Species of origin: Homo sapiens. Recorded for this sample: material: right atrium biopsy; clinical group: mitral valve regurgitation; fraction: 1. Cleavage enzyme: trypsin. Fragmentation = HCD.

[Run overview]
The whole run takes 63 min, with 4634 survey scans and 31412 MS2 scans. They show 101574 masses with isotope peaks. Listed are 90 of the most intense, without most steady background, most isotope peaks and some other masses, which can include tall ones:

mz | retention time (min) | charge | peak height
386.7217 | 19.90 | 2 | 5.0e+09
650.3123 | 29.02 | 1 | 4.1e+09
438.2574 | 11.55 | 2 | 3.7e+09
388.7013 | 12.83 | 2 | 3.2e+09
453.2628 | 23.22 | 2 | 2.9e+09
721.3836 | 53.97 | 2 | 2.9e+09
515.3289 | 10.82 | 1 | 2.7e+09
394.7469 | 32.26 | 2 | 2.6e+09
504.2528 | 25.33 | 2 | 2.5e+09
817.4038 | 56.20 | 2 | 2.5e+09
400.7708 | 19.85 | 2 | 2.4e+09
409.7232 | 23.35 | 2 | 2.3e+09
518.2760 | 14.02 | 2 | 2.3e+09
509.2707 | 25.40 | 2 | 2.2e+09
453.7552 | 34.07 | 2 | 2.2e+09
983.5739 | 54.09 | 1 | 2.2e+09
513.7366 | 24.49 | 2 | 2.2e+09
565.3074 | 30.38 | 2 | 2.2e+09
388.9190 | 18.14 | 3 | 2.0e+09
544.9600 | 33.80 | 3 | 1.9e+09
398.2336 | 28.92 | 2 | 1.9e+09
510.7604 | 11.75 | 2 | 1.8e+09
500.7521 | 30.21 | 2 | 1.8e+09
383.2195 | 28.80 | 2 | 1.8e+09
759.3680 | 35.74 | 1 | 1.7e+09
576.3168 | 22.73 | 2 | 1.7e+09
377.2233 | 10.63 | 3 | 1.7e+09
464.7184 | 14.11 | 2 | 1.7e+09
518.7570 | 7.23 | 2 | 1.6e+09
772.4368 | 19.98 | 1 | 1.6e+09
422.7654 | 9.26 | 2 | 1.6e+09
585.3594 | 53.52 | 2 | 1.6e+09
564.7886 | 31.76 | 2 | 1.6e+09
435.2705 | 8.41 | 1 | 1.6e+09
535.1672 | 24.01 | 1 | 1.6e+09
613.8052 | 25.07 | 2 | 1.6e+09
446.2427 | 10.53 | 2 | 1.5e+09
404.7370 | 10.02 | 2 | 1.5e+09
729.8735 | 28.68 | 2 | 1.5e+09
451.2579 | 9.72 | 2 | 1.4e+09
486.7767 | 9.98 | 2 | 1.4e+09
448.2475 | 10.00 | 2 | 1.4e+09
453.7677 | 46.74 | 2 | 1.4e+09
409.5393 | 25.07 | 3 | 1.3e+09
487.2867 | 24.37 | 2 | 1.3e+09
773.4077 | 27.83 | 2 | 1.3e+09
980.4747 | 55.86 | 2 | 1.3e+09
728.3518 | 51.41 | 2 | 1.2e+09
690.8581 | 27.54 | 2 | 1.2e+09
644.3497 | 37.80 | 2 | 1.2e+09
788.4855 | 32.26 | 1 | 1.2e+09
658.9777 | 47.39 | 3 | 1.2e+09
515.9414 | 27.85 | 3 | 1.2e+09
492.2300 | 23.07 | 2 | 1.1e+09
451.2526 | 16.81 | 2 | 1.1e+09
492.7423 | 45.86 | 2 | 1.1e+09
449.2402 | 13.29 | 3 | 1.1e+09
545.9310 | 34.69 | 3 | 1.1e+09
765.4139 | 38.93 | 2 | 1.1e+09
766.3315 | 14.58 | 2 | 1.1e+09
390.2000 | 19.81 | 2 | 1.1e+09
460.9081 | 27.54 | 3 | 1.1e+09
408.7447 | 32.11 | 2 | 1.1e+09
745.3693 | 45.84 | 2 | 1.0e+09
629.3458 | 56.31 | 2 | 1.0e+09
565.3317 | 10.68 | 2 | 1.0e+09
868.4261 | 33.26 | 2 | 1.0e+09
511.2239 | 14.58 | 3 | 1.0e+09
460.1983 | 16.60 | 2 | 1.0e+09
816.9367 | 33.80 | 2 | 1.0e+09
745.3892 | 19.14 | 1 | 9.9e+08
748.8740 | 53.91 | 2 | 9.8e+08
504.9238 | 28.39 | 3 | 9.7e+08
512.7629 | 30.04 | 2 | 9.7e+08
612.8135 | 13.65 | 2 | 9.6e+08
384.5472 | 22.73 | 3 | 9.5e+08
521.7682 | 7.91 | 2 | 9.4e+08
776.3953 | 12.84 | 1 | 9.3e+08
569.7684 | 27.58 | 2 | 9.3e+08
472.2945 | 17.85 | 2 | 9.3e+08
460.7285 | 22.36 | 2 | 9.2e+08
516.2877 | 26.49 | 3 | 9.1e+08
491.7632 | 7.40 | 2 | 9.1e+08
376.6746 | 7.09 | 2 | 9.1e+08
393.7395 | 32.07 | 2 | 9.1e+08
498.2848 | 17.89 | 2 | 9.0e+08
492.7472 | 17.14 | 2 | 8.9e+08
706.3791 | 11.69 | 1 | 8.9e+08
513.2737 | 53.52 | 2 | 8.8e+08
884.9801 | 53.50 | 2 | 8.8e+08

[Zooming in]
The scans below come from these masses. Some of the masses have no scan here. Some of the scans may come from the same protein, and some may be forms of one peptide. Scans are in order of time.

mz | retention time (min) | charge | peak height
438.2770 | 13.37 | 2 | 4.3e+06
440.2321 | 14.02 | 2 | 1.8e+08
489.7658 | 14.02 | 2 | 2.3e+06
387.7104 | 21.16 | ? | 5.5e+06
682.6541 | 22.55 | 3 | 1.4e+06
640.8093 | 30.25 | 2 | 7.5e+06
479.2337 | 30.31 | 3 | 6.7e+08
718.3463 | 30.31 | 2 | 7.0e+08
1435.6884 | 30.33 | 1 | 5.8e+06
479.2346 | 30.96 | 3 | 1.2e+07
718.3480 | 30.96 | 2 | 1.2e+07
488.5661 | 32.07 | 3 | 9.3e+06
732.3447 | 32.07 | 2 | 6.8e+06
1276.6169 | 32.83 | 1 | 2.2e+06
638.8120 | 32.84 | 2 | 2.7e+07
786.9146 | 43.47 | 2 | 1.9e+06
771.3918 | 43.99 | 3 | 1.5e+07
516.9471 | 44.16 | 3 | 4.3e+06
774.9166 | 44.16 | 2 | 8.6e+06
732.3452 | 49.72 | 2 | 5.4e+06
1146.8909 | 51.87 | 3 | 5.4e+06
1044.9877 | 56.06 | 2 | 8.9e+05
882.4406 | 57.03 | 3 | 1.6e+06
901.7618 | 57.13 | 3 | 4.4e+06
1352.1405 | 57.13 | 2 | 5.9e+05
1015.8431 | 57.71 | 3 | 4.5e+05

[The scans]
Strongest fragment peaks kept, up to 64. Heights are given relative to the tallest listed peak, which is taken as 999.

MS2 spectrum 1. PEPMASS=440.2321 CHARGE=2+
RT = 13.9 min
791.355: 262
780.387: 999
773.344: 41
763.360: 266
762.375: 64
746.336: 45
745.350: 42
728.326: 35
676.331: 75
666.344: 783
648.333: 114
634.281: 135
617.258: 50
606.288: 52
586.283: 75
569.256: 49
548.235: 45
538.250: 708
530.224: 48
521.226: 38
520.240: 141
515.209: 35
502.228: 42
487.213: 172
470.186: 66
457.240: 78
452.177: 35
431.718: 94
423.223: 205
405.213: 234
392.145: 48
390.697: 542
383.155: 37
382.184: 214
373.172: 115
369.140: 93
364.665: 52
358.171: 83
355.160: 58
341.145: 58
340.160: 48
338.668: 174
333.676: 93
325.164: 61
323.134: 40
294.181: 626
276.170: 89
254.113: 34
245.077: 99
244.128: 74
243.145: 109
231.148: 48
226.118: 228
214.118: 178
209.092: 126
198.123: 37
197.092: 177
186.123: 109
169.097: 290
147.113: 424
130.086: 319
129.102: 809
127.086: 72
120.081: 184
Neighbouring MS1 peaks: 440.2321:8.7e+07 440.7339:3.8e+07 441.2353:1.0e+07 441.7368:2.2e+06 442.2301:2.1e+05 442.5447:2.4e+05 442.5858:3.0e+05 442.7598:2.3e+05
Explained peaks: 147.11 is y1 +K, 294.18 is y2 +F, 423.22 is y3 +E, 538.25 is y4 +D, 666.34 is y5 +K, 333.68 is y5(2+), 780.39 is y6 +N, 390.70 is y6(2+), 214.12 is b2 +VN, 457.24 is b4 +KD, 586.28 is b5 +E, 129.10 is y1-H2O, 130.09 is y1-NH3, 276.17 is y2-H2O, 405.21 is y3-H2O, 520.24 is y4-H2O, 521.23 is y4-NH3, 648.33 is y5-H2O, 325.16 is y5-NH3(2+), 762.38 is y6-H2O, 763.36 is y6-NH3, 382.18 is y6-NH3(2+), 197.09 is b2-NH3, 569.26 is b5-NH3, 358.17 is b6-H2O(2+), 186.12 is a2, 431.72 is precursor-NH3(2+), 243.15 is internal-NK, 244.13 is internal-KD, 245.08 is internal-DE, 355.16 is internal-KDE-H2O, 373.17 is internal-KDE, 392.15 is internal-DEF, 487.21 is internal-NKDE, 120.08 is Imm-F
Candidate: VNKDEFK
How sure: 99%
Runners-up: none close
From: Myosin regulatory light chain 2, atrial isoform (MYL7, Q01449)

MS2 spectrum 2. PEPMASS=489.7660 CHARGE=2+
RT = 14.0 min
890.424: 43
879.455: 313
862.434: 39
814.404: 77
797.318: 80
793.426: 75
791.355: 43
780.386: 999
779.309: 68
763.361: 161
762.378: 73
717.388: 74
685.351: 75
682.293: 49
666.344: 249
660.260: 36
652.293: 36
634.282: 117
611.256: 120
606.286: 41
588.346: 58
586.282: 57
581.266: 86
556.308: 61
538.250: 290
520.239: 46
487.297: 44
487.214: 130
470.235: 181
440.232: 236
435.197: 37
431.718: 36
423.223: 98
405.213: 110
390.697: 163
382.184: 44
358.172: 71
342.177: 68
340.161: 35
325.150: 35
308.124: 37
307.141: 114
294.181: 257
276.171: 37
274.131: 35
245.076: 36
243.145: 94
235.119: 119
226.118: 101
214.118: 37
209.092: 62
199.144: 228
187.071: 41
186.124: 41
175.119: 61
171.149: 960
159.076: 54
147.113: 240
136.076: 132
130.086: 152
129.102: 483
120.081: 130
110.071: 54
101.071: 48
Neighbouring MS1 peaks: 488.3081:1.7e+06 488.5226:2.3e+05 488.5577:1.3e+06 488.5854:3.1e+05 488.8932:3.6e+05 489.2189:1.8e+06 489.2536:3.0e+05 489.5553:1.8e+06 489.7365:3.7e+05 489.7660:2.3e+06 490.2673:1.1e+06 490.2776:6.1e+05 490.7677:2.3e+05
Against scan 1, the neutral mass is about 99.07 Da heavier. The two peak together, so the shorter may have broken off the longer in the ion source. The peaks in common include that scan's y1, y2, y3, y4, y5, y6 and y6(2+). Moved by the same mass: scan 1's b4 to 556.31 (b5 here), b5 to 685.35 (b6 here).
Explained peaks: 147.11 is y1 +K, 294.18 is y2 +F, 423.22 is y3 +E, 538.25 is y4 +D, 666.34 is y5 +K, 780.39 is y6 +N, 390.70 is y6(2+), 879.46 is y7 +V, 440.23 is y7(2+), 199.14 is b2 +VV, 556.31 is b5 +NKD, 685.35 is b6 +E, 129.10 is y1-H2O, 130.09 is y1-NH3, 276.17 is y2-H2O, 405.21 is y3-H2O, 520.24 is y4-H2O, 762.38 is y6-H2O, 763.36 is y6-NH3, 382.18 is y6-NH3(2+), 862.43 is y7-NH3, 431.72 is y7-NH3(2+), 814.40 is b7-H2O, 171.15 is a2, 186.12 is internal-VN-CO, 214.12 is internal-VN, 243.15 is internal-NK, 245.08 is internal-DE, 358.17 is internal-NKD, 487.21 is internal-NKDE, 120.08 is Imm-F
Candidate: VVNKDEFK
How sure: 99%
Runners-up: none close
From: Myosin regulatory light chain 2, atrial isoform (MYL7, Q01449)

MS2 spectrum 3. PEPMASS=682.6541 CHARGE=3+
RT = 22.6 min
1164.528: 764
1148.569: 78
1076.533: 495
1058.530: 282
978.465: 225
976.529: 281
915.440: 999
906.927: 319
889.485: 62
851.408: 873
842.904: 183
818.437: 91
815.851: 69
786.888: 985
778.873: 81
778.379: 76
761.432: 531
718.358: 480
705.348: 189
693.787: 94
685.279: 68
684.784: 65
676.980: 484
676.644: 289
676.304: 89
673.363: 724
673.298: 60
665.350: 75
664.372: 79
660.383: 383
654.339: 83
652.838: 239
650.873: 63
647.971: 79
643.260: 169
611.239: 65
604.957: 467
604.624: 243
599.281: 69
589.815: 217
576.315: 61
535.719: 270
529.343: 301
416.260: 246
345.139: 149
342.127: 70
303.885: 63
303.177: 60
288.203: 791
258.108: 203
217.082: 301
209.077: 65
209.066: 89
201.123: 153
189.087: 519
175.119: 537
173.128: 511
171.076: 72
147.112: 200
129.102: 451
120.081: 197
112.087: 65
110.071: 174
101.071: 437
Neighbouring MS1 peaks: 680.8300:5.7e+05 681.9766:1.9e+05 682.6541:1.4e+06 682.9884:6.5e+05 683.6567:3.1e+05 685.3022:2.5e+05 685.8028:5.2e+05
Explained peaks: 175.12 is y1 +R, 303.18 is y2 +Q, 416.26 is y3 +L, 529.34 is y4 +L, 660.38 is y5 +M, 761.43 is y6 +T, 889.49 is y7 +Q, 976.53 is y8 +S, 1148.57 is y10 +GD, 652.84 is y11(2+) +R, 718.36 is y12(2+) +M, 786.89 is y13(2+) +H, 851.41 is y14(2+) +E, 915.44 is y15(2+) +Q, 217.08 is b2 +SE, 345.14 is b3 +Q, 611.24 is b5 +EH, 535.72 is b9(2+), 643.26 is b11(2+) +SQ, 693.79 is b12(2+) +T, 815.85 is b14(2+) +ML, 778.38 is y13-NH3(2+), 842.90 is y14-NH3(2+), 906.93 is y15-NH3(2+), 684.78 is b12-H2O(2+), 685.28 is b12-NH3(2+), 189.09 is a2, 676.64 is precursor-H2O(3+), 676.98 is precursor-NH3(3+), 258.11 is internal-EQ, 101.07 is Imm-Q, 110.07 is Imm-H, 112.09 is Imm-R-NH3
Candidate: SEQEHMRGDSQTMLLQR
How sure: 99%
Runners-up: none close
From: Serine/threonine-protein kinase LMTK2 (LMTK2, Q8IWU2)

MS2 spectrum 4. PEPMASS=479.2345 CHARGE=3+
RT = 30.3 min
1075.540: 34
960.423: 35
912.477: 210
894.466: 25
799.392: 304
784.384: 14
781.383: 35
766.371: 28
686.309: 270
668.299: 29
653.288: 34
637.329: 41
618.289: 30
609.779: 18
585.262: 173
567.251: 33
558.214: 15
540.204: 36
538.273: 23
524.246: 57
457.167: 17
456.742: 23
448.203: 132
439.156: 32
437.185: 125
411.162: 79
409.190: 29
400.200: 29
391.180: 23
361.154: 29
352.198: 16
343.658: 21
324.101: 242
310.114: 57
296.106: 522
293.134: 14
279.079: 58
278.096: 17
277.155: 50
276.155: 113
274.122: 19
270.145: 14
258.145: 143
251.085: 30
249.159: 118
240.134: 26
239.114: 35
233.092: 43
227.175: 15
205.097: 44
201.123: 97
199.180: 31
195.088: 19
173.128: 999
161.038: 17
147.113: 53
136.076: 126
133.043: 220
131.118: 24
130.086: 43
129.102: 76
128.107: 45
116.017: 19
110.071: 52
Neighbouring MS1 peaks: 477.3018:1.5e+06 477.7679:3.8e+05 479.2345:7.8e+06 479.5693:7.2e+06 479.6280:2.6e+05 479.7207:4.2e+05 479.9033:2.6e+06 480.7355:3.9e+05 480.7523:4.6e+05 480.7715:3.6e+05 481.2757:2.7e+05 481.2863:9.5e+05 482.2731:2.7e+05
Explained peaks: 147.11 is y1 +K, 276.16 is y2 +E, 391.18 is y3 +D, 448.20 is y4 +G, 585.26 is y5 +H, 293.13 is y5(2+), 686.31 is y6 +T, 343.66 is y6(2+), 799.39 is y7 +I, 400.20 is y7(2+), 912.48 is y8 +I, 456.74 is y8(2+), 1075.54 is y9 +Y, 538.27 is y9(2+), 618.29 is y10(2+) +C(cam), 201.12 is b2 +SL, 361.15 is b3 +C(cam), 129.10 is y1-H2O, 130.09 is y1-NH3, 258.15 is y2-H2O, 567.25 is y5-H2O, 668.30 is y6-H2O, 781.38 is y7-H2O, 894.47 is y8-H2O, 609.78 is y10-NH3(2+), 173.13 is a2, 195.09 is internal-HG, 199.18 is internal-II-CO, 227.18 is internal-II, 239.11 is internal-TH, 249.16 is internal-YI-CO, 274.12 is internal-LC(cam), 277.16 is internal-YI, 296.11 is internal-C(cam)Y-CO, 310.11 is internal-HGD, 324.10 is internal-C(cam)Y, 352.20 is internal-ITH, 411.16 is internal-THGD, 437.19 is internal-LC(cam)Y, 439.16 is internal-HGDE, 110.07 is Imm-H, 133.04 is Imm-C(cam), 136.08 is Imm-Y
Candidate: SLC(cam)YIITHGDEK
How sure: 99%
Runners-up: none close
From: Myosin regulatory light chain 2, atrial isoform (MYL7, Q01449)

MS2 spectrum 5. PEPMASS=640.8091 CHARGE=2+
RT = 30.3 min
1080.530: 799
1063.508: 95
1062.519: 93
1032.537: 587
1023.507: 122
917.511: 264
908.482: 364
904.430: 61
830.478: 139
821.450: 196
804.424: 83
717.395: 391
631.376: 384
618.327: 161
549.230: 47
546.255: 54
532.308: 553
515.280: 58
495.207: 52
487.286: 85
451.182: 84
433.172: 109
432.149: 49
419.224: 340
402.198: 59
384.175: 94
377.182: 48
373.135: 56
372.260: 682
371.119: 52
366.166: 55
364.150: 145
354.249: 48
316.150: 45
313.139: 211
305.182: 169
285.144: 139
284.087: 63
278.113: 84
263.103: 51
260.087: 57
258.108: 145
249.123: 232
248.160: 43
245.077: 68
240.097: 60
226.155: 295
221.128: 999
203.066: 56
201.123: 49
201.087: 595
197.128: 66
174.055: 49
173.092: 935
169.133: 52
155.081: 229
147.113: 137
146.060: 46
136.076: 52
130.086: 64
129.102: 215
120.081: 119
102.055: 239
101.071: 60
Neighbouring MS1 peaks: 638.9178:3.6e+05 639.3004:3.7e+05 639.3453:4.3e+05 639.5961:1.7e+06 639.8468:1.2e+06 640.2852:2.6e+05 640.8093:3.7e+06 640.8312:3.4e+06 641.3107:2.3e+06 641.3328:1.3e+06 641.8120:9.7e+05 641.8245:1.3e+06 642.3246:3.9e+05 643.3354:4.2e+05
Explained peaks: 147.11 is y1 +K, 248.16 is y2 +T, 305.18 is y3 +G, 419.22 is y4 +N, 532.31 is y5 +L, 631.38 is y6 +V, 821.45 is y7 +W(kyn), 908.48 is y8 +S, 1023.51 is y9 +D, 1080.53 is y10 +G, 201.09 is b2 +AE, 258.11 is b3 +G, 373.14 is b4 +D, 129.10 is y1-H2O, 130.09 is y1-NH3, 402.20 is y4-NH3, 515.28 is y5-NH3, 804.42 is y7-NH3, 1062.52 is y10-H2O, 1063.51 is y10-NH3, 240.10 is b3-H2O, 173.09 is a2, 203.07 is internal-DS, 260.09 is internal-GDS, 278.11 is internal-SW(kyn), 377.18 is internal-SW(kyn)V, 102.06 is Imm-E
Candidate: AEGDSW(kyn)VLNGTK
How sure: 90%
Runners-up: none close
From: Short-chain specific acyl-CoA dehydrogenase, mitochondrial (ACADS, P16219)

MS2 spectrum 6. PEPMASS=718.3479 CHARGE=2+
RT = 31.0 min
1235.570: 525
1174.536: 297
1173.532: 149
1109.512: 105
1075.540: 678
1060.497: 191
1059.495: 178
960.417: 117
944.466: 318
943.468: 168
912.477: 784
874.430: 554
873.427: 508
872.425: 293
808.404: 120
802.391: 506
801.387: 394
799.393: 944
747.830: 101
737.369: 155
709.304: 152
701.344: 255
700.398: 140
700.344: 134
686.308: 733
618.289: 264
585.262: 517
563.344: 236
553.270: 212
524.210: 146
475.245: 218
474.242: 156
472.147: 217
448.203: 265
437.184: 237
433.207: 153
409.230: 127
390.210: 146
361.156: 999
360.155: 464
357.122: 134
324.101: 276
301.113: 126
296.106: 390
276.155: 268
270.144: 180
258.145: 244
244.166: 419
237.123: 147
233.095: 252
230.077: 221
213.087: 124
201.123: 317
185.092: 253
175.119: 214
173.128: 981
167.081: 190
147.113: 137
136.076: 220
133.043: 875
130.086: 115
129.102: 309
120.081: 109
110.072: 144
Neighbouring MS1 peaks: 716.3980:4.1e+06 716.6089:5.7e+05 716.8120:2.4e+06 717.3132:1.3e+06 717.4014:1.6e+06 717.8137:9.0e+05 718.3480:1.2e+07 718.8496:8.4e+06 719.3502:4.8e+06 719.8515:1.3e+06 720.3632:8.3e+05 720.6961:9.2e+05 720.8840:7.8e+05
The same neutral mass as scan 4, at another charge. Recurring here: scan 4's y2, y4, y5, y6, y7, y8, y9 and y10(2+).
Explained peaks: 147.11 is y1 +K, 276.16 is y2 +E, 448.20 is y4 +GD, 585.26 is y5 +H, 686.31 is y6 +T, 799.39 is y7 +I, 912.48 is y8 +I, 1075.54 is y9 +Y, 1235.57 is y10 +C(cam), 618.29 is y10(2+), 201.12 is b2 +SL, 361.16 is b3 +C(cam), 129.10 is y1-H2O, 130.09 is y1-NH3, 258.15 is y2-H2O, 173.13 is a2, 296.11 is internal-C(cam)Y-CO, 324.10 is internal-C(cam)Y, 437.18 is internal-LC(cam)Y, 110.07 is Imm-H, 133.04 is Imm-C(cam), 136.08 is Imm-Y
Candidate: SLC(cam)YIITHGDEK
How sure: 99%
Runners-up: none close
From: Myosin regulatory light chain 2, atrial isoform (MYL7, Q01449)
Probable second peptide in the scan: EMNDAATFYTNR, charge 2, m/z 716.81; its peaks: 175.12 is y1, 390.21 is y3, 553.27 is y4, 700.34 is y5, 801.39 is y6, 872.43 is y7, 943.47 is y8

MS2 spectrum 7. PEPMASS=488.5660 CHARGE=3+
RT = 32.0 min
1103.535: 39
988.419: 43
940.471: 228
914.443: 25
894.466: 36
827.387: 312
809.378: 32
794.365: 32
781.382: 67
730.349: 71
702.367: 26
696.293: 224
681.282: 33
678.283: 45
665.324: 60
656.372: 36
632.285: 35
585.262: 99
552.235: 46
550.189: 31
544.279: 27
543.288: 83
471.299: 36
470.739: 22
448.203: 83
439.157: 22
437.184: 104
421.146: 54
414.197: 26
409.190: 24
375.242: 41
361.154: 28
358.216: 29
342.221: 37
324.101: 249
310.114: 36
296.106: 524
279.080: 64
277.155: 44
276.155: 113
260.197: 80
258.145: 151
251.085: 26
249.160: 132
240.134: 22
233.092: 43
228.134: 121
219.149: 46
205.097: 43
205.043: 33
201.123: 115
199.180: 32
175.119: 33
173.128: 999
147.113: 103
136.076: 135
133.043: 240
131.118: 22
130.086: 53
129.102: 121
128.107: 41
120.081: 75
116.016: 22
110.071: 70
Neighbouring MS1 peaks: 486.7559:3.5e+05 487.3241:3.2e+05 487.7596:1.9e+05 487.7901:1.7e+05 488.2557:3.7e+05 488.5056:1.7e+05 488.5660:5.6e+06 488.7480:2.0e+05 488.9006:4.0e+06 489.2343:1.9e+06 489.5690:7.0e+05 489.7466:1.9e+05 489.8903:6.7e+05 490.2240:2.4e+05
Compared with scan 4, the neutral mass is about 27.99 Da heavier. Recurring here: scan 4's b2, b3, y1, y2, y4 and y5. Shifted by that mass, divided by the ion's charge: scan 4's y7 to 827.39, y7(2+) to 414.20, y8 to 940.47, y8(2+) to 470.74, y9 to 1103.54.
Explained peaks: 147.11 is y1 +K, 276.16 is y2 +E, 448.20 is y4 +GD, 585.26 is y5 +H, 827.39 is y7 +IT(fo), 414.20 is y7(2+), 940.47 is y8 +I, 470.74 is y8(2+), 1103.54 is y9 +Y, 632.29 is y10(2+) +C(cam), 201.12 is b2 +SL, 361.15 is b3 +C(cam), 129.10 is y1-H2O, 130.09 is y1-NH3, 258.15 is y2-H2O, 696.29 is y6-H2O, 809.38 is y7-H2O, 173.13 is a2, 249.16 is internal-YI-CO, 277.16 is internal-YI, 296.11 is internal-C(cam)Y-CO, 310.11 is internal-HGD, 324.10 is internal-C(cam)Y, 437.18 is internal-LC(cam)Y, 439.16 is internal-T(fo)HGD, 110.07 is Imm-H, 133.04 is Imm-C(cam), 136.08 is Imm-Y
Candidate: SLC(cam)YIIT(fo)HGDEK
How sure: 90%
Runners-up: none close
From: Myosin regulatory light chain 2, atrial isoform (MYL7, Q01449)

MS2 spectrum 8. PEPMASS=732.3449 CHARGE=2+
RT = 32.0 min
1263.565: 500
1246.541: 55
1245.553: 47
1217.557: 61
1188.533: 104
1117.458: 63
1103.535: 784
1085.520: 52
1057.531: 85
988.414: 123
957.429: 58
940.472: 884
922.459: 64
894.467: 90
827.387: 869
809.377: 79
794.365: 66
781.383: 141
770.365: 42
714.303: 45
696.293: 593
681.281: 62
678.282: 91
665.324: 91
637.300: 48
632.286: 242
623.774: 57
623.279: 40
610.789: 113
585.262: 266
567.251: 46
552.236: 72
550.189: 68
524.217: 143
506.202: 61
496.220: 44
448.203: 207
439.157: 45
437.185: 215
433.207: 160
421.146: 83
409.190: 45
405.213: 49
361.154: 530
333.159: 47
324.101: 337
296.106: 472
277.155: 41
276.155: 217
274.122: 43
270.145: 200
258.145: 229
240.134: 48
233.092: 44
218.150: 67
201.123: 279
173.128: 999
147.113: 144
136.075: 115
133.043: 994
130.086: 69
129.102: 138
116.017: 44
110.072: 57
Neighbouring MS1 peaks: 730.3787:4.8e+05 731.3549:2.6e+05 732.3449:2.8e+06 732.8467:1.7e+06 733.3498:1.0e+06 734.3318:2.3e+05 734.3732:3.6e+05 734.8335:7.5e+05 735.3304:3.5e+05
The same neutral mass as scan 7, in a different charge state and at about the same time. The peaks in common include scan 7's y1, y2, y4, y5, y7, y8, y9 and y10(2+).
Explained peaks: 147.11 is y1 +K, 276.16 is y2 +E, 448.20 is y4 +GD, 585.26 is y5 +H, 714.30 is y6 +T(fo), 827.39 is y7 +I, 940.47 is y8 +I, 1103.54 is y9 +Y, 1263.57 is y10 +C(cam), 632.29 is y10(2+), 201.12 is b2 +SL, 361.15 is b3 +C(cam), 524.22 is b4 +Y, 637.30 is b5 +I, 1188.53 is b10, 129.10 is y1-H2O, 130.09 is y1-NH3, 258.15 is y2-H2O, 567.25 is y5-H2O, 696.29 is y6-H2O, 809.38 is y7-H2O, 922.46 is y8-H2O, 1085.52 is y9-H2O, 1245.55 is y10-H2O, 1246.54 is y10-NH3, 623.28 is y10-H2O(2+), 623.77 is y10-NH3(2+), 506.20 is b4-H2O, 173.13 is a2, 333.16 is a3, 496.22 is a4, 274.12 is internal-LC(cam), 277.16 is internal-YI, 296.11 is internal-C(cam)Y-CO, 324.10 is internal-C(cam)Y, 437.19 is internal-LC(cam)Y, 439.16 is internal-T(fo)HGD, 110.07 is Imm-H, 133.04 is Imm-C(cam), 136.08 is Imm-Y
Candidate: SLC(cam)YIIT(fo)HGDEK
How sure: 90%
Runners-up: none close
From: Myosin regulatory light chain 2, atrial isoform (MYL7, Q01449)

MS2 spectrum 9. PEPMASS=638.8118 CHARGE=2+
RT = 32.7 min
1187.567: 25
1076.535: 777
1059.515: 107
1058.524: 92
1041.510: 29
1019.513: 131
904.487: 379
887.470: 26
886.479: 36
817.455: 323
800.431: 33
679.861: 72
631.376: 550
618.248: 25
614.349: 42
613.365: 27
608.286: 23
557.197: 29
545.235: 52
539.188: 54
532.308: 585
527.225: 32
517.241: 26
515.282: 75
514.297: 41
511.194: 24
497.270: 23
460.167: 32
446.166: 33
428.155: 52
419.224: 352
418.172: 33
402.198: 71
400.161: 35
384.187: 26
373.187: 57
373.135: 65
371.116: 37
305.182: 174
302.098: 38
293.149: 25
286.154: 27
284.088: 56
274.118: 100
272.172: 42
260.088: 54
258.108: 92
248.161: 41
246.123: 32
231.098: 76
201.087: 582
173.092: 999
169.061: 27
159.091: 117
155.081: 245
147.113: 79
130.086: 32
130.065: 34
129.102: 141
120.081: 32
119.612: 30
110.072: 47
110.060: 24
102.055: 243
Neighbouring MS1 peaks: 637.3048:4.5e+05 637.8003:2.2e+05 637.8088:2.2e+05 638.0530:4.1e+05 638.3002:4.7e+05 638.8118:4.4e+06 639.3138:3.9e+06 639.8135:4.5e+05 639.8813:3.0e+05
Compared with scan 5, the neutral mass is about 3.99 Da lighter. Recurring here: scan 5's b3, b4, y1, y2, y3, y4, y5 and y6. Shifted by that mass: scan 5's y7 to 817.46, y8 to 904.49, y9 to 1019.51, y10 to 1076.54.
Explained peaks: 147.11 is y1 +K, 248.16 is y2 +T, 305.18 is y3 +G, 419.22 is y4 +N, 532.31 is y5 +L, 631.38 is y6 +V, 817.46 is y7 +W, 904.49 is y8 +S, 1019.51 is y9 +D, 1076.54 is y10 +G, 201.09 is b2 +AE, 258.11 is b3 +G, 373.14 is b4 +D, 460.17 is b5 +S, 129.10 is y1-H2O, 130.09 is y1-NH3, 402.20 is y4-NH3, 514.30 is y5-H2O, 515.28 is y5-NH3, 613.37 is y6-H2O, 614.35 is y6-NH3, 800.43 is y7-NH3, 886.48 is y8-H2O, 1058.52 is y10-H2O, 1059.52 is y10-NH3, 1187.57 is y11-H2O, 173.09 is a2, 246.12 is internal-SW-CO, 260.09 is internal-GDS, 274.12 is internal-SW, 284.09 is internal-EGD-H2O, 286.15 is internal-WV, 302.10 is internal-EGD, 373.19 is internal-SWV, 446.17 is internal-GDSW, 102.06 is Imm-E, 159.09 is Imm-W
Candidate: AEGDSWVLNGTK
How sure: 99%
Runners-up: none close
From: Short-chain specific acyl-CoA dehydrogenase, mitochondrial (ACADS, P16219)

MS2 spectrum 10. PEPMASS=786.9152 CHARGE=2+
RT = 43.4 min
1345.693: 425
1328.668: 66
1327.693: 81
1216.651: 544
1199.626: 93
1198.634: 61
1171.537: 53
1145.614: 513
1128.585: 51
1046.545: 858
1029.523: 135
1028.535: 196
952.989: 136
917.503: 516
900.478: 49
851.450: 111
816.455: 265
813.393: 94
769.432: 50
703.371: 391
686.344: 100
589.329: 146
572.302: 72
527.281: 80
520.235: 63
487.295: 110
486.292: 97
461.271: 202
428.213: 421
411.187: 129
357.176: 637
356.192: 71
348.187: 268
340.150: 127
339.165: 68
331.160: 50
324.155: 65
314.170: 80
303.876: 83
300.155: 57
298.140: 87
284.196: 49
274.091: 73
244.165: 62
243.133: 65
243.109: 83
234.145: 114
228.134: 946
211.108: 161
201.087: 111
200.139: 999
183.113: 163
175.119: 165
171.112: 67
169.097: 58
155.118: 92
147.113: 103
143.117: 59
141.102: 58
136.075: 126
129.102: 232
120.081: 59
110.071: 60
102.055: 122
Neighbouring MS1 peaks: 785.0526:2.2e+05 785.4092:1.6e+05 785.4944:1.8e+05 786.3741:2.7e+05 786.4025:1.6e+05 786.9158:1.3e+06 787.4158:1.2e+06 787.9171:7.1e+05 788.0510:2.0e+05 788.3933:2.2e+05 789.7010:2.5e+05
Explained peaks: 147.11 is y1 +K, 234.15 is y2 +S, 348.19 is y3 +N, 461.27 is y4 +L, 589.33 is y5 +Q, 703.37 is y6 +N, 816.46 is y7 +L, 917.50 is y8 +T, 1046.55 is y9 +E, 1145.61 is y10 +V, 1216.65 is y11 +A, 1345.69 is y12 +E, 228.13 is b2 +NL, 357.18 is b3 +E, 428.21 is b4 +A, 527.28 is b5 +V, 129.10 is y1-H2O, 331.16 is y3-NH3, 572.30 is y5-NH3, 686.34 is y6-NH3, 900.48 is y8-NH3, 1028.54 is y9-H2O, 1029.52 is y9-NH3, 1128.59 is y10-NH3, 1198.63 is y11-H2O, 1199.63 is y11-NH3, 1327.69 is y12-H2O, 1328.67 is y12-NH3, 211.11 is b2-NH3, 339.17 is b3-H2O, 340.15 is b3-NH3, 411.19 is b4-NH3, 200.14 is a2, 143.12 is internal-AV-CO, 171.11 is internal-AV, 201.09 is internal-EA, 243.11 is internal-NQ, 243.13 is internal-LE, 300.16 is internal-EAV, 314.17 is internal-LEA, 356.19 is internal-LNQ, 102.06 is Imm-E
Candidate: NLEAVETLNQLNSK
How sure: 99%
Runners-up: none close
From: Serine/threonine-protein kinase LMTK2 (LMTK2, Q8IWU2)

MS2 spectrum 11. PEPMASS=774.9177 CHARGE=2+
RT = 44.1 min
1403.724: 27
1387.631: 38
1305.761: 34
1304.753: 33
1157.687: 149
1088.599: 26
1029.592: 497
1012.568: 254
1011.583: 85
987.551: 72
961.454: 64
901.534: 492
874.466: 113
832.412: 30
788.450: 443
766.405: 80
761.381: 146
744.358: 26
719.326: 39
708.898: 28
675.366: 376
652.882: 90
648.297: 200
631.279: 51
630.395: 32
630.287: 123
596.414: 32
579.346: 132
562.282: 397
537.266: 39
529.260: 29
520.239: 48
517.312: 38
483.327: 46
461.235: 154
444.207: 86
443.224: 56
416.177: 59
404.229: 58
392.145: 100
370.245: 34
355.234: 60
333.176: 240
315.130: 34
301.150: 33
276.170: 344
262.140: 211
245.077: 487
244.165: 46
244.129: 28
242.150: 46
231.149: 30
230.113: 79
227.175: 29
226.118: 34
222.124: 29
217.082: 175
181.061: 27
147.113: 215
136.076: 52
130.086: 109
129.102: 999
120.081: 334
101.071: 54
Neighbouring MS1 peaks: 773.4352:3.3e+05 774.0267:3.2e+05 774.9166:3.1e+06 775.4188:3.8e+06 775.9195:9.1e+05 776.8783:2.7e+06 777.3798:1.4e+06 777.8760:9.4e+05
Explained peaks: 147.11 is y1 +K, 262.14 is y2 +D, 333.18 is y3 +A, 461.24 is y4 +Q, 562.28 is y5 +T, 675.37 is y6 +L, 788.45 is y7 +L, 901.53 is y8 +L, 1029.59 is y9 +Q, 1157.69 is y10 +K, 579.35 is y10(2+), 1304.75 is y11 +F, 652.88 is y11(2+), 245.08 is b2 +DE, 392.15 is b3 +F, 520.24 is b4 +K, 648.30 is b5 +Q, 761.38 is b6 +L, 874.47 is b7 +L, 987.55 is b8 +L, 1088.60 is b9 +T, 129.10 is y1-H2O, 130.09 is y1-NH3, 244.13 is y2-H2O, 443.22 is y4-H2O, 444.21 is y4-NH3, 1011.58 is y9-H2O, 1012.57 is y9-NH3, 630.29 is b5-H2O, 744.36 is b6-NH3, 217.08 is a2, 766.41 is precursor-NH3(2+), 227.18 is internal-LL, 230.11 is internal-TQ, 242.15 is internal-QL, 276.17 is internal-FK, 301.15 is internal-TQA, 315.13 is internal-QAD, 355.23 is internal-QLL, 370.25 is internal-KQL, 404.23 is internal-FKQ, 416.18 is internal-TQAD, 483.33 is internal-KQLL, 517.31 is internal-FKQL, 101.07 is Imm-Q, 120.08 is Imm-F, 1305.76 is y11+i
Candidate: DEFKQLLLTQADK
How sure: 99%
Runners-up: none close
From: Myosin regulatory light chain 2, atrial isoform (MYL7, Q01449)

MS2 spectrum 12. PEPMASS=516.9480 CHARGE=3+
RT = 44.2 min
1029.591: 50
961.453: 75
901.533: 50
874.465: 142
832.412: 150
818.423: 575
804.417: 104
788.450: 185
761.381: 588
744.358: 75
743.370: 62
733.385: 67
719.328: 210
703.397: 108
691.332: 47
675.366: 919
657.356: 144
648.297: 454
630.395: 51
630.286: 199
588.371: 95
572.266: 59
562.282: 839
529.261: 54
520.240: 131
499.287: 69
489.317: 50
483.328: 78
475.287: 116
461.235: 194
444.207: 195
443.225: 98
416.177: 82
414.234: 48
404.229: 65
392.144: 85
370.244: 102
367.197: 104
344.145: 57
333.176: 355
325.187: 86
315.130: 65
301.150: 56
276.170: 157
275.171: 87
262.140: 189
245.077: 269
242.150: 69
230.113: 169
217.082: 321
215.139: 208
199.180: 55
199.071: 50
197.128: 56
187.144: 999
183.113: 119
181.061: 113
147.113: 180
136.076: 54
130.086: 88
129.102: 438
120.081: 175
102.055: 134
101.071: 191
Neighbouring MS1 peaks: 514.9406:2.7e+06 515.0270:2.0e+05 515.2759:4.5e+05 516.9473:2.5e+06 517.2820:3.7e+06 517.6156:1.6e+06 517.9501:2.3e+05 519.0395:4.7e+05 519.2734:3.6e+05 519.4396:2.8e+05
The same neutral mass as scan 11, in a different charge state and at about the same time. Recurring here: that scan's y2, y3, y4, y5, y6, y7, y8 and y9.
Explained peaks: 147.11 is y1 +K, 262.14 is y2 +D, 333.18 is y3 +A, 461.24 is y4 +Q, 562.28 is y5 +T, 675.37 is y6 +L, 788.45 is y7 +L, 901.53 is y8 +L, 1029.59 is y9 +Q, 245.08 is b2 +DE, 392.14 is b3 +F, 520.24 is b4 +K, 648.30 is b5 +Q, 761.38 is b6 +L, 874.47 is b7 +L, 129.10 is y1-H2O, 130.09 is y1-NH3, 443.23 is y4-H2O, 444.21 is y4-NH3, 657.36 is y6-H2O, 630.29 is b5-H2O, 743.37 is b6-H2O, 744.36 is b6-NH3, 217.08 is a2, 733.39 is a6, 187.14 is internal-LT-CO, 197.13 is internal-LT-H2O, 215.14 is internal-LT, 230.11 is internal-TQ, 242.15 is internal-QL, 276.17 is internal-FK, 301.15 is internal-TQA, 315.13 is internal-QAD, 370.24 is internal-KQL, 404.23 is internal-FKQ, 414.23 is internal-LTQA, 416.18 is internal-TQAD, 483.33 is internal-KQLL, 101.07 is Imm-Q, 102.06 is Imm-E, 120.08 is Imm-F
Candidate: DEFKQLLLTQADK
How sure: 99%
Runners-up: none close
From: Myosin regulatory light chain 2, atrial isoform (MYL7, Q01449)

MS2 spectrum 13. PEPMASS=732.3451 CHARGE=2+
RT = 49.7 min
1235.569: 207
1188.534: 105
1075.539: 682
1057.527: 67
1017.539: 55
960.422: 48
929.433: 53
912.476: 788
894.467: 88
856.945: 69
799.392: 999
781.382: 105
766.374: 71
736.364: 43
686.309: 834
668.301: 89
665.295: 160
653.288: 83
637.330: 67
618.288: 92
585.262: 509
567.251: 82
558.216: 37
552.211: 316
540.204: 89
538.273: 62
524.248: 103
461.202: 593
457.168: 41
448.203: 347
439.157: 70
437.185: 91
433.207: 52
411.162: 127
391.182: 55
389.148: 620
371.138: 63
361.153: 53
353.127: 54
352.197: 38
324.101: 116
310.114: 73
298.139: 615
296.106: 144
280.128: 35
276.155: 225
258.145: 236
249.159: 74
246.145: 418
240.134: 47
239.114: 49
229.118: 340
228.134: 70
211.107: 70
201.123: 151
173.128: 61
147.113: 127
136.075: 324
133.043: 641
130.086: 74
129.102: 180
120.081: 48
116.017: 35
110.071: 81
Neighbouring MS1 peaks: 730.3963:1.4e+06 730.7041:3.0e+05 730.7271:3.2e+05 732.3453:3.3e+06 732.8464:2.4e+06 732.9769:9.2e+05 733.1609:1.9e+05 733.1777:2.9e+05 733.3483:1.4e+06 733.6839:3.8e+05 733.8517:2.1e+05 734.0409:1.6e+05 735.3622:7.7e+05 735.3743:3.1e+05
The same precursor as scan 8, but 18 min later. A modification may sit on another residue here, which would move the fragments between the two sites. The peaks in common include that scan's b10, y1, y2, y4 and y5.
Explained peaks: 147.11 is y1 +K, 276.16 is y2 +E, 391.18 is y3 +D, 448.20 is y4 +G, 585.26 is y5 +H, 686.31 is y6 +T, 799.39 is y7 +I, 912.48 is y8 +I, 1075.54 is y9 +Y, 538.27 is y9(2+), 1235.57 is y10 +C(cam), 618.29 is y10(2+), 229.12 is b2 +(fo)-SL, 389.15 is b3 +C(cam), 552.21 is b4 +Y, 665.30 is b5 +I, 1188.53 is b10, 129.10 is y1-H2O, 130.09 is y1-NH3, 258.15 is y2-H2O, 567.25 is y5-H2O, 668.30 is y6-H2O, 781.38 is y7-H2O, 894.47 is y8-H2O, 1057.53 is y9-H2O, 211.11 is b2-H2O, 371.14 is b3-H2O, 201.12 is a2, 361.15 is a3, 239.11 is internal-TH, 296.11 is internal-C(cam)Y-CO, 310.11 is internal-HGD, 324.10 is internal-C(cam)Y, 352.20 is internal-ITH, 411.16 is internal-THGD, 437.19 is internal-LC(cam)Y, 439.16 is internal-HGDE, 110.07 is Imm-H, 133.04 is Imm-C(cam), 136.08 is Imm-Y
Candidate: (fo)-SLC(cam)YIITHGDEK
How sure: 55%
Runners-up: S(fo)LC(cam)YIITHGDEK (prob. 35%)
From: Myosin regulatory light chain 2, atrial isoform (MYL7, Q01449)

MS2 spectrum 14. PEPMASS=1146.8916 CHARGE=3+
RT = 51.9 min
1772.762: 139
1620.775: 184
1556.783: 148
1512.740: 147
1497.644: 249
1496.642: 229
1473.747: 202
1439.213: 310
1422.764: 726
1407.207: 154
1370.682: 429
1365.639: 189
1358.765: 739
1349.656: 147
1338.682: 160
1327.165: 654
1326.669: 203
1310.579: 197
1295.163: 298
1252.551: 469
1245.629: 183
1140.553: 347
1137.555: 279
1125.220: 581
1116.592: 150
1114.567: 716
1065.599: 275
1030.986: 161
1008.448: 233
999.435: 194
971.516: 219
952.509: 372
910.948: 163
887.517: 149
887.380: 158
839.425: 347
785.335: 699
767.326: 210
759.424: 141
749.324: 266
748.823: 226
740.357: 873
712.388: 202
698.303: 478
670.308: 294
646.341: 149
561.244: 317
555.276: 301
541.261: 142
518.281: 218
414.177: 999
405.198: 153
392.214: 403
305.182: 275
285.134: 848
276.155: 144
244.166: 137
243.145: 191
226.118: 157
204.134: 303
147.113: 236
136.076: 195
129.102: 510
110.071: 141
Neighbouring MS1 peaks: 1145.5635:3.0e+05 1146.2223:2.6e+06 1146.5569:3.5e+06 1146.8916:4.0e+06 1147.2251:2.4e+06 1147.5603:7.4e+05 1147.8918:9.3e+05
Explained peaks: 147.11 is y1 +K, 204.13 is y2 +G, 305.18 is y3 +T, 392.21 is y4 +S, 555.28 is y5 +Y, 740.36 is y7 +GQ, 839.43 is y8 +V, 952.51 is y9 +L, 1065.60 is y10 +L, 1422.76 is y13 +PM(ox)I, 1326.67 is y24(2+), 285.13 is b2 +FH, 414.18 is b3 +E, 561.24 is b4 +F, 698.30 is b5 +H, 785.34 is b6 +S, 1310.58 is b11, 1496.64 is b13 +AD, 748.82 is b13(2+), 1772.76 is b15 +FE, 129.10 is y1-H2O, 1358.77 is y13-CH4SO, 767.33 is b6-H2O, 999.44 is b17-NH3(2+), 670.31 is a5, 1140.55 is precursor-NH3(3+), 243.15 is internal-NK, 110.07 is Imm-H, 136.08 is Imm-Y, 749.32 is b13(2+)+i, 1327.17 is y24(2+)+i, 1497.64 is b13+i
Candidate: FHEFHSPALEDADFENKPM(ox)ILLVGQYSTGK picked at isotope +2
How sure: 60%
Runners-up: FHEFHSPALEDADFEN(deam)KPM(ox)ILLVGQYSTGK picked at isotope +1 (prob. 35%)
From: EH domain-containing protein 4 (EHD4, Q9H223)

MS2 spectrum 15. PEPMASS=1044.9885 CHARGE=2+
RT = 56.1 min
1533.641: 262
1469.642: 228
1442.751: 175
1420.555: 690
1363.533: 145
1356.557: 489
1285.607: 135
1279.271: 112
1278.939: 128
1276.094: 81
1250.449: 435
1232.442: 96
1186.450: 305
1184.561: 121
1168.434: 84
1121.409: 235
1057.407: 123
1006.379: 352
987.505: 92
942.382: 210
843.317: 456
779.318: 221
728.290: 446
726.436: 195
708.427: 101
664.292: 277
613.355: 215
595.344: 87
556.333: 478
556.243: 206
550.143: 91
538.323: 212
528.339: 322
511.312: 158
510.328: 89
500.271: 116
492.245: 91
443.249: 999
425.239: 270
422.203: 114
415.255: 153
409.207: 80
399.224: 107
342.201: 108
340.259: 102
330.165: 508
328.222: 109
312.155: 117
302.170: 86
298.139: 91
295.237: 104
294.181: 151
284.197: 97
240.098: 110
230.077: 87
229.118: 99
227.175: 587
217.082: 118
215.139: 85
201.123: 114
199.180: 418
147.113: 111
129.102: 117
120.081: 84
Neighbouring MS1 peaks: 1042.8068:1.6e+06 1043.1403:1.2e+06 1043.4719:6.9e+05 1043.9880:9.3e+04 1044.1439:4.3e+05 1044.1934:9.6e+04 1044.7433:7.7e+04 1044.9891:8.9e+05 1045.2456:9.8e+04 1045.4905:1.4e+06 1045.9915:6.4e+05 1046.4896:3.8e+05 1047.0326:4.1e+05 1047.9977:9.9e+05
Explained peaks: 147.11 is y1 +K, 294.18 is y2 +F, 409.21 is y3 +D, 556.24 is y4 +M(ox), 728.29 is y6 +GD, 843.32 is y7 +N(deam), 1006.38 is y8 +Y, 1121.41 is y9 +D, 1250.45 is y10 +E, 1363.53 is y11 +I, 1420.56 is y12 +G, 1533.64 is y13 +L, 227.18 is b2 +LL, 328.22 is b3 +T, 443.25 is b4 +D, 556.33 is b5 +I, 726.44 is b7 +LG, 129.10 is y1-H2O, 492.25 is y4-CH4SO, 664.29 is y6-CH4SO, 779.32 is y7-CH4SO, 942.38 is y8-CH4SO, 1057.41 is y9-CH4SO, 1186.45 is y10-CH4SO, 1232.44 is y10-H2O, 1356.56 is y12-CH4SO, 1469.64 is y13-CH4SO, 425.24 is b4-H2O, 538.32 is b5-H2O, 708.43 is b7-H2O, 199.18 is a2, 415.26 is a4, 528.34 is a5, 201.12 is internal-DI-CO, 215.14 is internal-LT, 217.08 is internal-TD, 229.12 is internal-DI, 284.20 is internal-ILG, 312.16 is internal-LTD-H2O, 330.17 is internal-LTD, 342.20 is internal-DIL, 399.22 is internal-DILG, 120.08 is Imm-F
Candidate: LLTDILGIEDYN(deam)GDM(ox)DFK
How sure: 99%
Runners-up: none close
From: Polyribonucleotide nucleotidyltransferase 1, mitochondrial (PNPT1, Q8TCS8)

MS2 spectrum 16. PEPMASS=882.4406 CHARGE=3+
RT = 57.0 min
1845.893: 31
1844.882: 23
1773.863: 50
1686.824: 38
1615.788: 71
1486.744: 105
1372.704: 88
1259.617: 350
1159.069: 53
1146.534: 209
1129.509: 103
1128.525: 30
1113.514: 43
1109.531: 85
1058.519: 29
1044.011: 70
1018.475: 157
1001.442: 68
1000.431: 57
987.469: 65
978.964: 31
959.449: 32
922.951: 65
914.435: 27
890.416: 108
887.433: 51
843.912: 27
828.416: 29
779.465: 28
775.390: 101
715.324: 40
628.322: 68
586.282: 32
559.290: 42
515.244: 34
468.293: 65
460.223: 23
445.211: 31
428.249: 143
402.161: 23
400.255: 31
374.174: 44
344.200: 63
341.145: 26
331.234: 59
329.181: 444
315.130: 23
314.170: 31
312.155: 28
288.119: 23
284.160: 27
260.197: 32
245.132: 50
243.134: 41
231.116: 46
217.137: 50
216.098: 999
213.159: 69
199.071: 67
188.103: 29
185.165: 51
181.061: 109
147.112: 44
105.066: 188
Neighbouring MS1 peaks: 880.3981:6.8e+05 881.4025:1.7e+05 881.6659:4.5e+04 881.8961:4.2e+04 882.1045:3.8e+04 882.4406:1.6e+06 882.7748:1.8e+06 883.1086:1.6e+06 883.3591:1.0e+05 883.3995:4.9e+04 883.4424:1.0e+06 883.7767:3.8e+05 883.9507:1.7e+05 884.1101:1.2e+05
Explained peaks: 147.11 is y1 +K, 260.20 is y2 +I, 331.23 is y3 +A, 468.29 is y4 +H, 628.32 is y5 +C(cam), 775.39 is y6 +F, 890.42 is y7 +D, 1018.48 is y8 +Q, 1146.53 is y9 +Q, 1259.62 is y10 +L, 1372.70 is y11 +I, 1486.74 is y12 +N, 1615.79 is y13 +E, 1686.82 is y14 +A, 843.91 is y14(2+), 1773.86 is y15 +S, 887.43 is y15(2+), 1844.88 is y16 +A, 922.95 is y16(2+), 987.47 is y17(2+) +E, 1044.01 is y18(2+) +L, 1109.53 is y19(2+) +M, 1159.07 is y20(2+) +V, 216.10 is b2 +SQ, 329.18 is b3 +I, 428.25 is b4 +V, 559.29 is b5 +M, 1001.44 is y8-NH3, 1128.53 is y9-H2O, 1129.51 is y9-NH3, 914.44 is y16-NH3(2+), 978.96 is y17-NH3(2+), 199.07 is b2-NH3, 312.16 is b3-NH3, 188.10 is a2, 400.26 is a4, 185.17 is internal-IV-CO, 213.16 is internal-IV, 217.14 is internal-ML-CO, 231.12 is internal-VM, 243.13 is internal-LE, 245.13 is internal-ML, 288.12 is internal-EAS, 314.17 is internal-LEA, 315.13 is internal-AEN, 344.20 is internal-IVM, 374.17 is internal-MLE, 402.16 is internal-SAEN, 445.21 is internal-MLEA, 1845.89 is y16+i
Candidate: SQIVMLEASAENILQQDFC(cam)HAIK
How sure: 99%
Runners-up: none close
From: Polyribonucleotide nucleotidyltransferase 1, mitochondrial (PNPT1, Q8TCS8)

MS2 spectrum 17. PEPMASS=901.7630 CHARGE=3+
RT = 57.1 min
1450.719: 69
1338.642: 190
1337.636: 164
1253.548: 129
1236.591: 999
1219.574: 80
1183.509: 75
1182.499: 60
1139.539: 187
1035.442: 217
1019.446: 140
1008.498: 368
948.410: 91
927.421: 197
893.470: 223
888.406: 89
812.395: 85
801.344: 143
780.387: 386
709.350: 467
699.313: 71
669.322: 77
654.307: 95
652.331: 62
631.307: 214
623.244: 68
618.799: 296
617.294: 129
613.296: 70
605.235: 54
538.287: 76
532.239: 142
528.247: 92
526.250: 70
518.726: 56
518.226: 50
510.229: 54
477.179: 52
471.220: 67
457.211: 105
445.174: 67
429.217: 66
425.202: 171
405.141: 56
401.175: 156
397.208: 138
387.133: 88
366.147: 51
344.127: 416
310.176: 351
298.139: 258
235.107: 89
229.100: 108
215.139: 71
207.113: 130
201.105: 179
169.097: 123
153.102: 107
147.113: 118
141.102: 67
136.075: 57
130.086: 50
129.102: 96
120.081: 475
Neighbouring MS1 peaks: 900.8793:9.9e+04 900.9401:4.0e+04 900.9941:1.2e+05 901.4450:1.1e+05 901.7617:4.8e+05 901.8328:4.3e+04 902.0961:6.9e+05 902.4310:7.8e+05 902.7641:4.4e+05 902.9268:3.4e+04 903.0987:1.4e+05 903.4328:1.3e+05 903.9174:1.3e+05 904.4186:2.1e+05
Explained peaks: 147.11 is y1 +K, 310.18 is y2 +Y, 425.20 is y3 +D, 538.29 is y4 +I, 652.33 is y5 +N, 709.35 is y6 +G, 780.39 is y7 +A, 893.47 is y8 +L, 1008.50 is y9 +D, 1139.54 is y10 +M, 1236.59 is y11 +P, 618.80 is y11(2+), 1337.64 is y12 +T, 669.32 is y12(2+), 1450.72 is y13 +L, 235.11 is b2 +FS, 532.24 is b5 +PAE, 631.31 is b6 +V, 888.41 is b8 +EQ, 1035.44 is b9 +M(ox), 1253.55 is b11 +FA, 129.10 is y1-H2O, 130.09 is y1-NH3, 1219.57 is y11-NH3, 613.30 is b6-H2O, 207.11 is a2, 141.10 is internal-PA-CO, 169.10 is internal-PA, 201.11 is internal-PM-CO, 215.14 is internal-LT, 229.10 is internal-PM, 298.14 is internal-PAE, 344.13 is internal-PMD, 366.15 is internal-M(ox)FA, 387.13 is internal-EQM(ox)-H2O, 397.21 is internal-PAEV, 405.14 is internal-EQM(ox), 445.17 is internal-TPMD, 457.21 is internal-PMDL, 526.25 is internal-PAEVE, 528.25 is internal-PMDLA, 654.31 is internal-PAEVEQ, 120.08 is Imm-F, 136.08 is Imm-Y, 1338.64 is y12+i
Candidate: FSPAEVEQM(ox)FALTPMDLAGNIDYK
How sure: 99%
Runners-up: none close
From: Myosin regulatory light chain 2, atrial isoform (MYL7, Q01449)

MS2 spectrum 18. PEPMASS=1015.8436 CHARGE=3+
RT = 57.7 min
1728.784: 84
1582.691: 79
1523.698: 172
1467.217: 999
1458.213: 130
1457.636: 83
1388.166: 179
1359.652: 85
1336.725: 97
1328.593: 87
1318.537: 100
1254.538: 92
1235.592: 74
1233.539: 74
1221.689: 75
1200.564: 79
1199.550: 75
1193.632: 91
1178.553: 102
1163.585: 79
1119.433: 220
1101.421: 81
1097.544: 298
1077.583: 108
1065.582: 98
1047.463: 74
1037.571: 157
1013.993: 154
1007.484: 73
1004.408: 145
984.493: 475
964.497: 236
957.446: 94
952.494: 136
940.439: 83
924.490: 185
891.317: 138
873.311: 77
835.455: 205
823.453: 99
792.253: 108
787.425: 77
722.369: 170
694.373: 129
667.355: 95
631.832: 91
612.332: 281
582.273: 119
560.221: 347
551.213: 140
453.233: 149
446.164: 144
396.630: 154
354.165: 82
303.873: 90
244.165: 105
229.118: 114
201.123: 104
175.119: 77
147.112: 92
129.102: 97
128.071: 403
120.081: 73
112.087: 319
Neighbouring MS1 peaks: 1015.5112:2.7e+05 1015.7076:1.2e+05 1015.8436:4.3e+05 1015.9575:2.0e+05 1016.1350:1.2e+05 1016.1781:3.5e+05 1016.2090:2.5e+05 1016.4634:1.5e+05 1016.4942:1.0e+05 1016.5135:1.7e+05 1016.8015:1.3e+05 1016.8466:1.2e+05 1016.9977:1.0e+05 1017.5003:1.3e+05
Explained peaks: 175.12 is y1 +R, 940.44 is y8, 1200.56 is y23(2+), 1458.21 is y27(2+), 1163.59 is b10, 952.49 is b18(2+), 112.09 is Imm-R-NH3
Candidate: KIMDRMTVSTLVLGEGATEAEISM(ox)TSTR picked at isotope +2
How sure: 60%
Runners-up: other (prob. 40%)
From: Protein AMBP (AMBP, P02760), if the peptide is right

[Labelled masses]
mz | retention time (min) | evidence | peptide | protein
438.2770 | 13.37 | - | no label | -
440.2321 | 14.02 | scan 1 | VNKDEFK | MYL7
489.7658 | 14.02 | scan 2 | VVNKDEFK | MYL7
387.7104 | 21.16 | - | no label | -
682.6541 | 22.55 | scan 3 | SEQEHMRGDSQTMLLQR | LMTK2
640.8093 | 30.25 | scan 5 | AEGDSW(kyn)VLNGTK | ACADS
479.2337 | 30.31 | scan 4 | SLC(cam)YIITHGDEK | MYL7
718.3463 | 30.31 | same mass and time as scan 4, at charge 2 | SLC(cam)YIITHGDEK | MYL7
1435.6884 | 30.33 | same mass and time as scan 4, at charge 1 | SLC(cam)YIITHGDEK | MYL7
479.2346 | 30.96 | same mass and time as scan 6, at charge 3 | SLC(cam)YIITHGDEK | MYL7
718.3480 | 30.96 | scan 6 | SLC(cam)YIITHGDEK | MYL7
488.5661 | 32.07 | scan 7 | SLC(cam)YIIT(fo)HGDEK | MYL7
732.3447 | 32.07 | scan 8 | SLC(cam)YIIT(fo)HGDEK | MYL7
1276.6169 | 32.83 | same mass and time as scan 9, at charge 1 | AEGDSWVLNGTK | ACADS
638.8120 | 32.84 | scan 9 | AEGDSWVLNGTK | ACADS
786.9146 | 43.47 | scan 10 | NLEAVETLNQLNSK | LMTK2
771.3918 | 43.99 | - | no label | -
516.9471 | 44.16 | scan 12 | DEFKQLLLTQADK | MYL7
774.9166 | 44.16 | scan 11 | DEFKQLLLTQADK | MYL7
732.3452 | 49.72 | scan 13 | (fo)-SLC(cam)YIITHGDEK (site uncertain) | MYL7
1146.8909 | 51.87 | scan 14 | FHEFHSPALEDADFENKPM(ox)ILLVGQYSTGK picked at isotope +2 (uncertain) | EHD4
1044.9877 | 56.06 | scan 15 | LLTDILGIEDYN(deam)GDM(ox)DFK | PNPT1
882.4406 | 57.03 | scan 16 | SQIVMLEASAENILQQDFC(cam)HAIK | PNPT1
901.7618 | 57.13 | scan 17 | FSPAEVEQM(ox)FALTPMDLAGNIDYK | MYL7
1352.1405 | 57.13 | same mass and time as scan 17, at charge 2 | FSPAEVEQM(ox)FALTPMDLAGNIDYK | MYL7
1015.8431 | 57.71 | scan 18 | KIMDRMTVSTLVLGEGATEAEISM(ox)TSTR picked at isotope +2 (uncertain) | AMBP, if the peptide is right

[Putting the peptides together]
- Scans 1, 2, 4, 6, 7, 8, 11, 12, 13 and 17: 5 peptides of Myosin regulatory light chain 2, atrial isoform (MYL7, Q01449). These scans cover residues 121-173 of its 175 residues.
- Scans 3 and 10: 2 peptides of Serine/threonine-protein kinase LMTK2 (LMTK2, Q8IWU2). These scans cover residues 228-244 and 943-956 of its 1503 residues.
- Scans 15 and 16: 2 peptides of Polyribonucleotide nucleotidyltransferase 1, mitochondrial (PNPT1, Q8TCS8). These scans cover residues 224-246 and 529-546 of its 783 residues.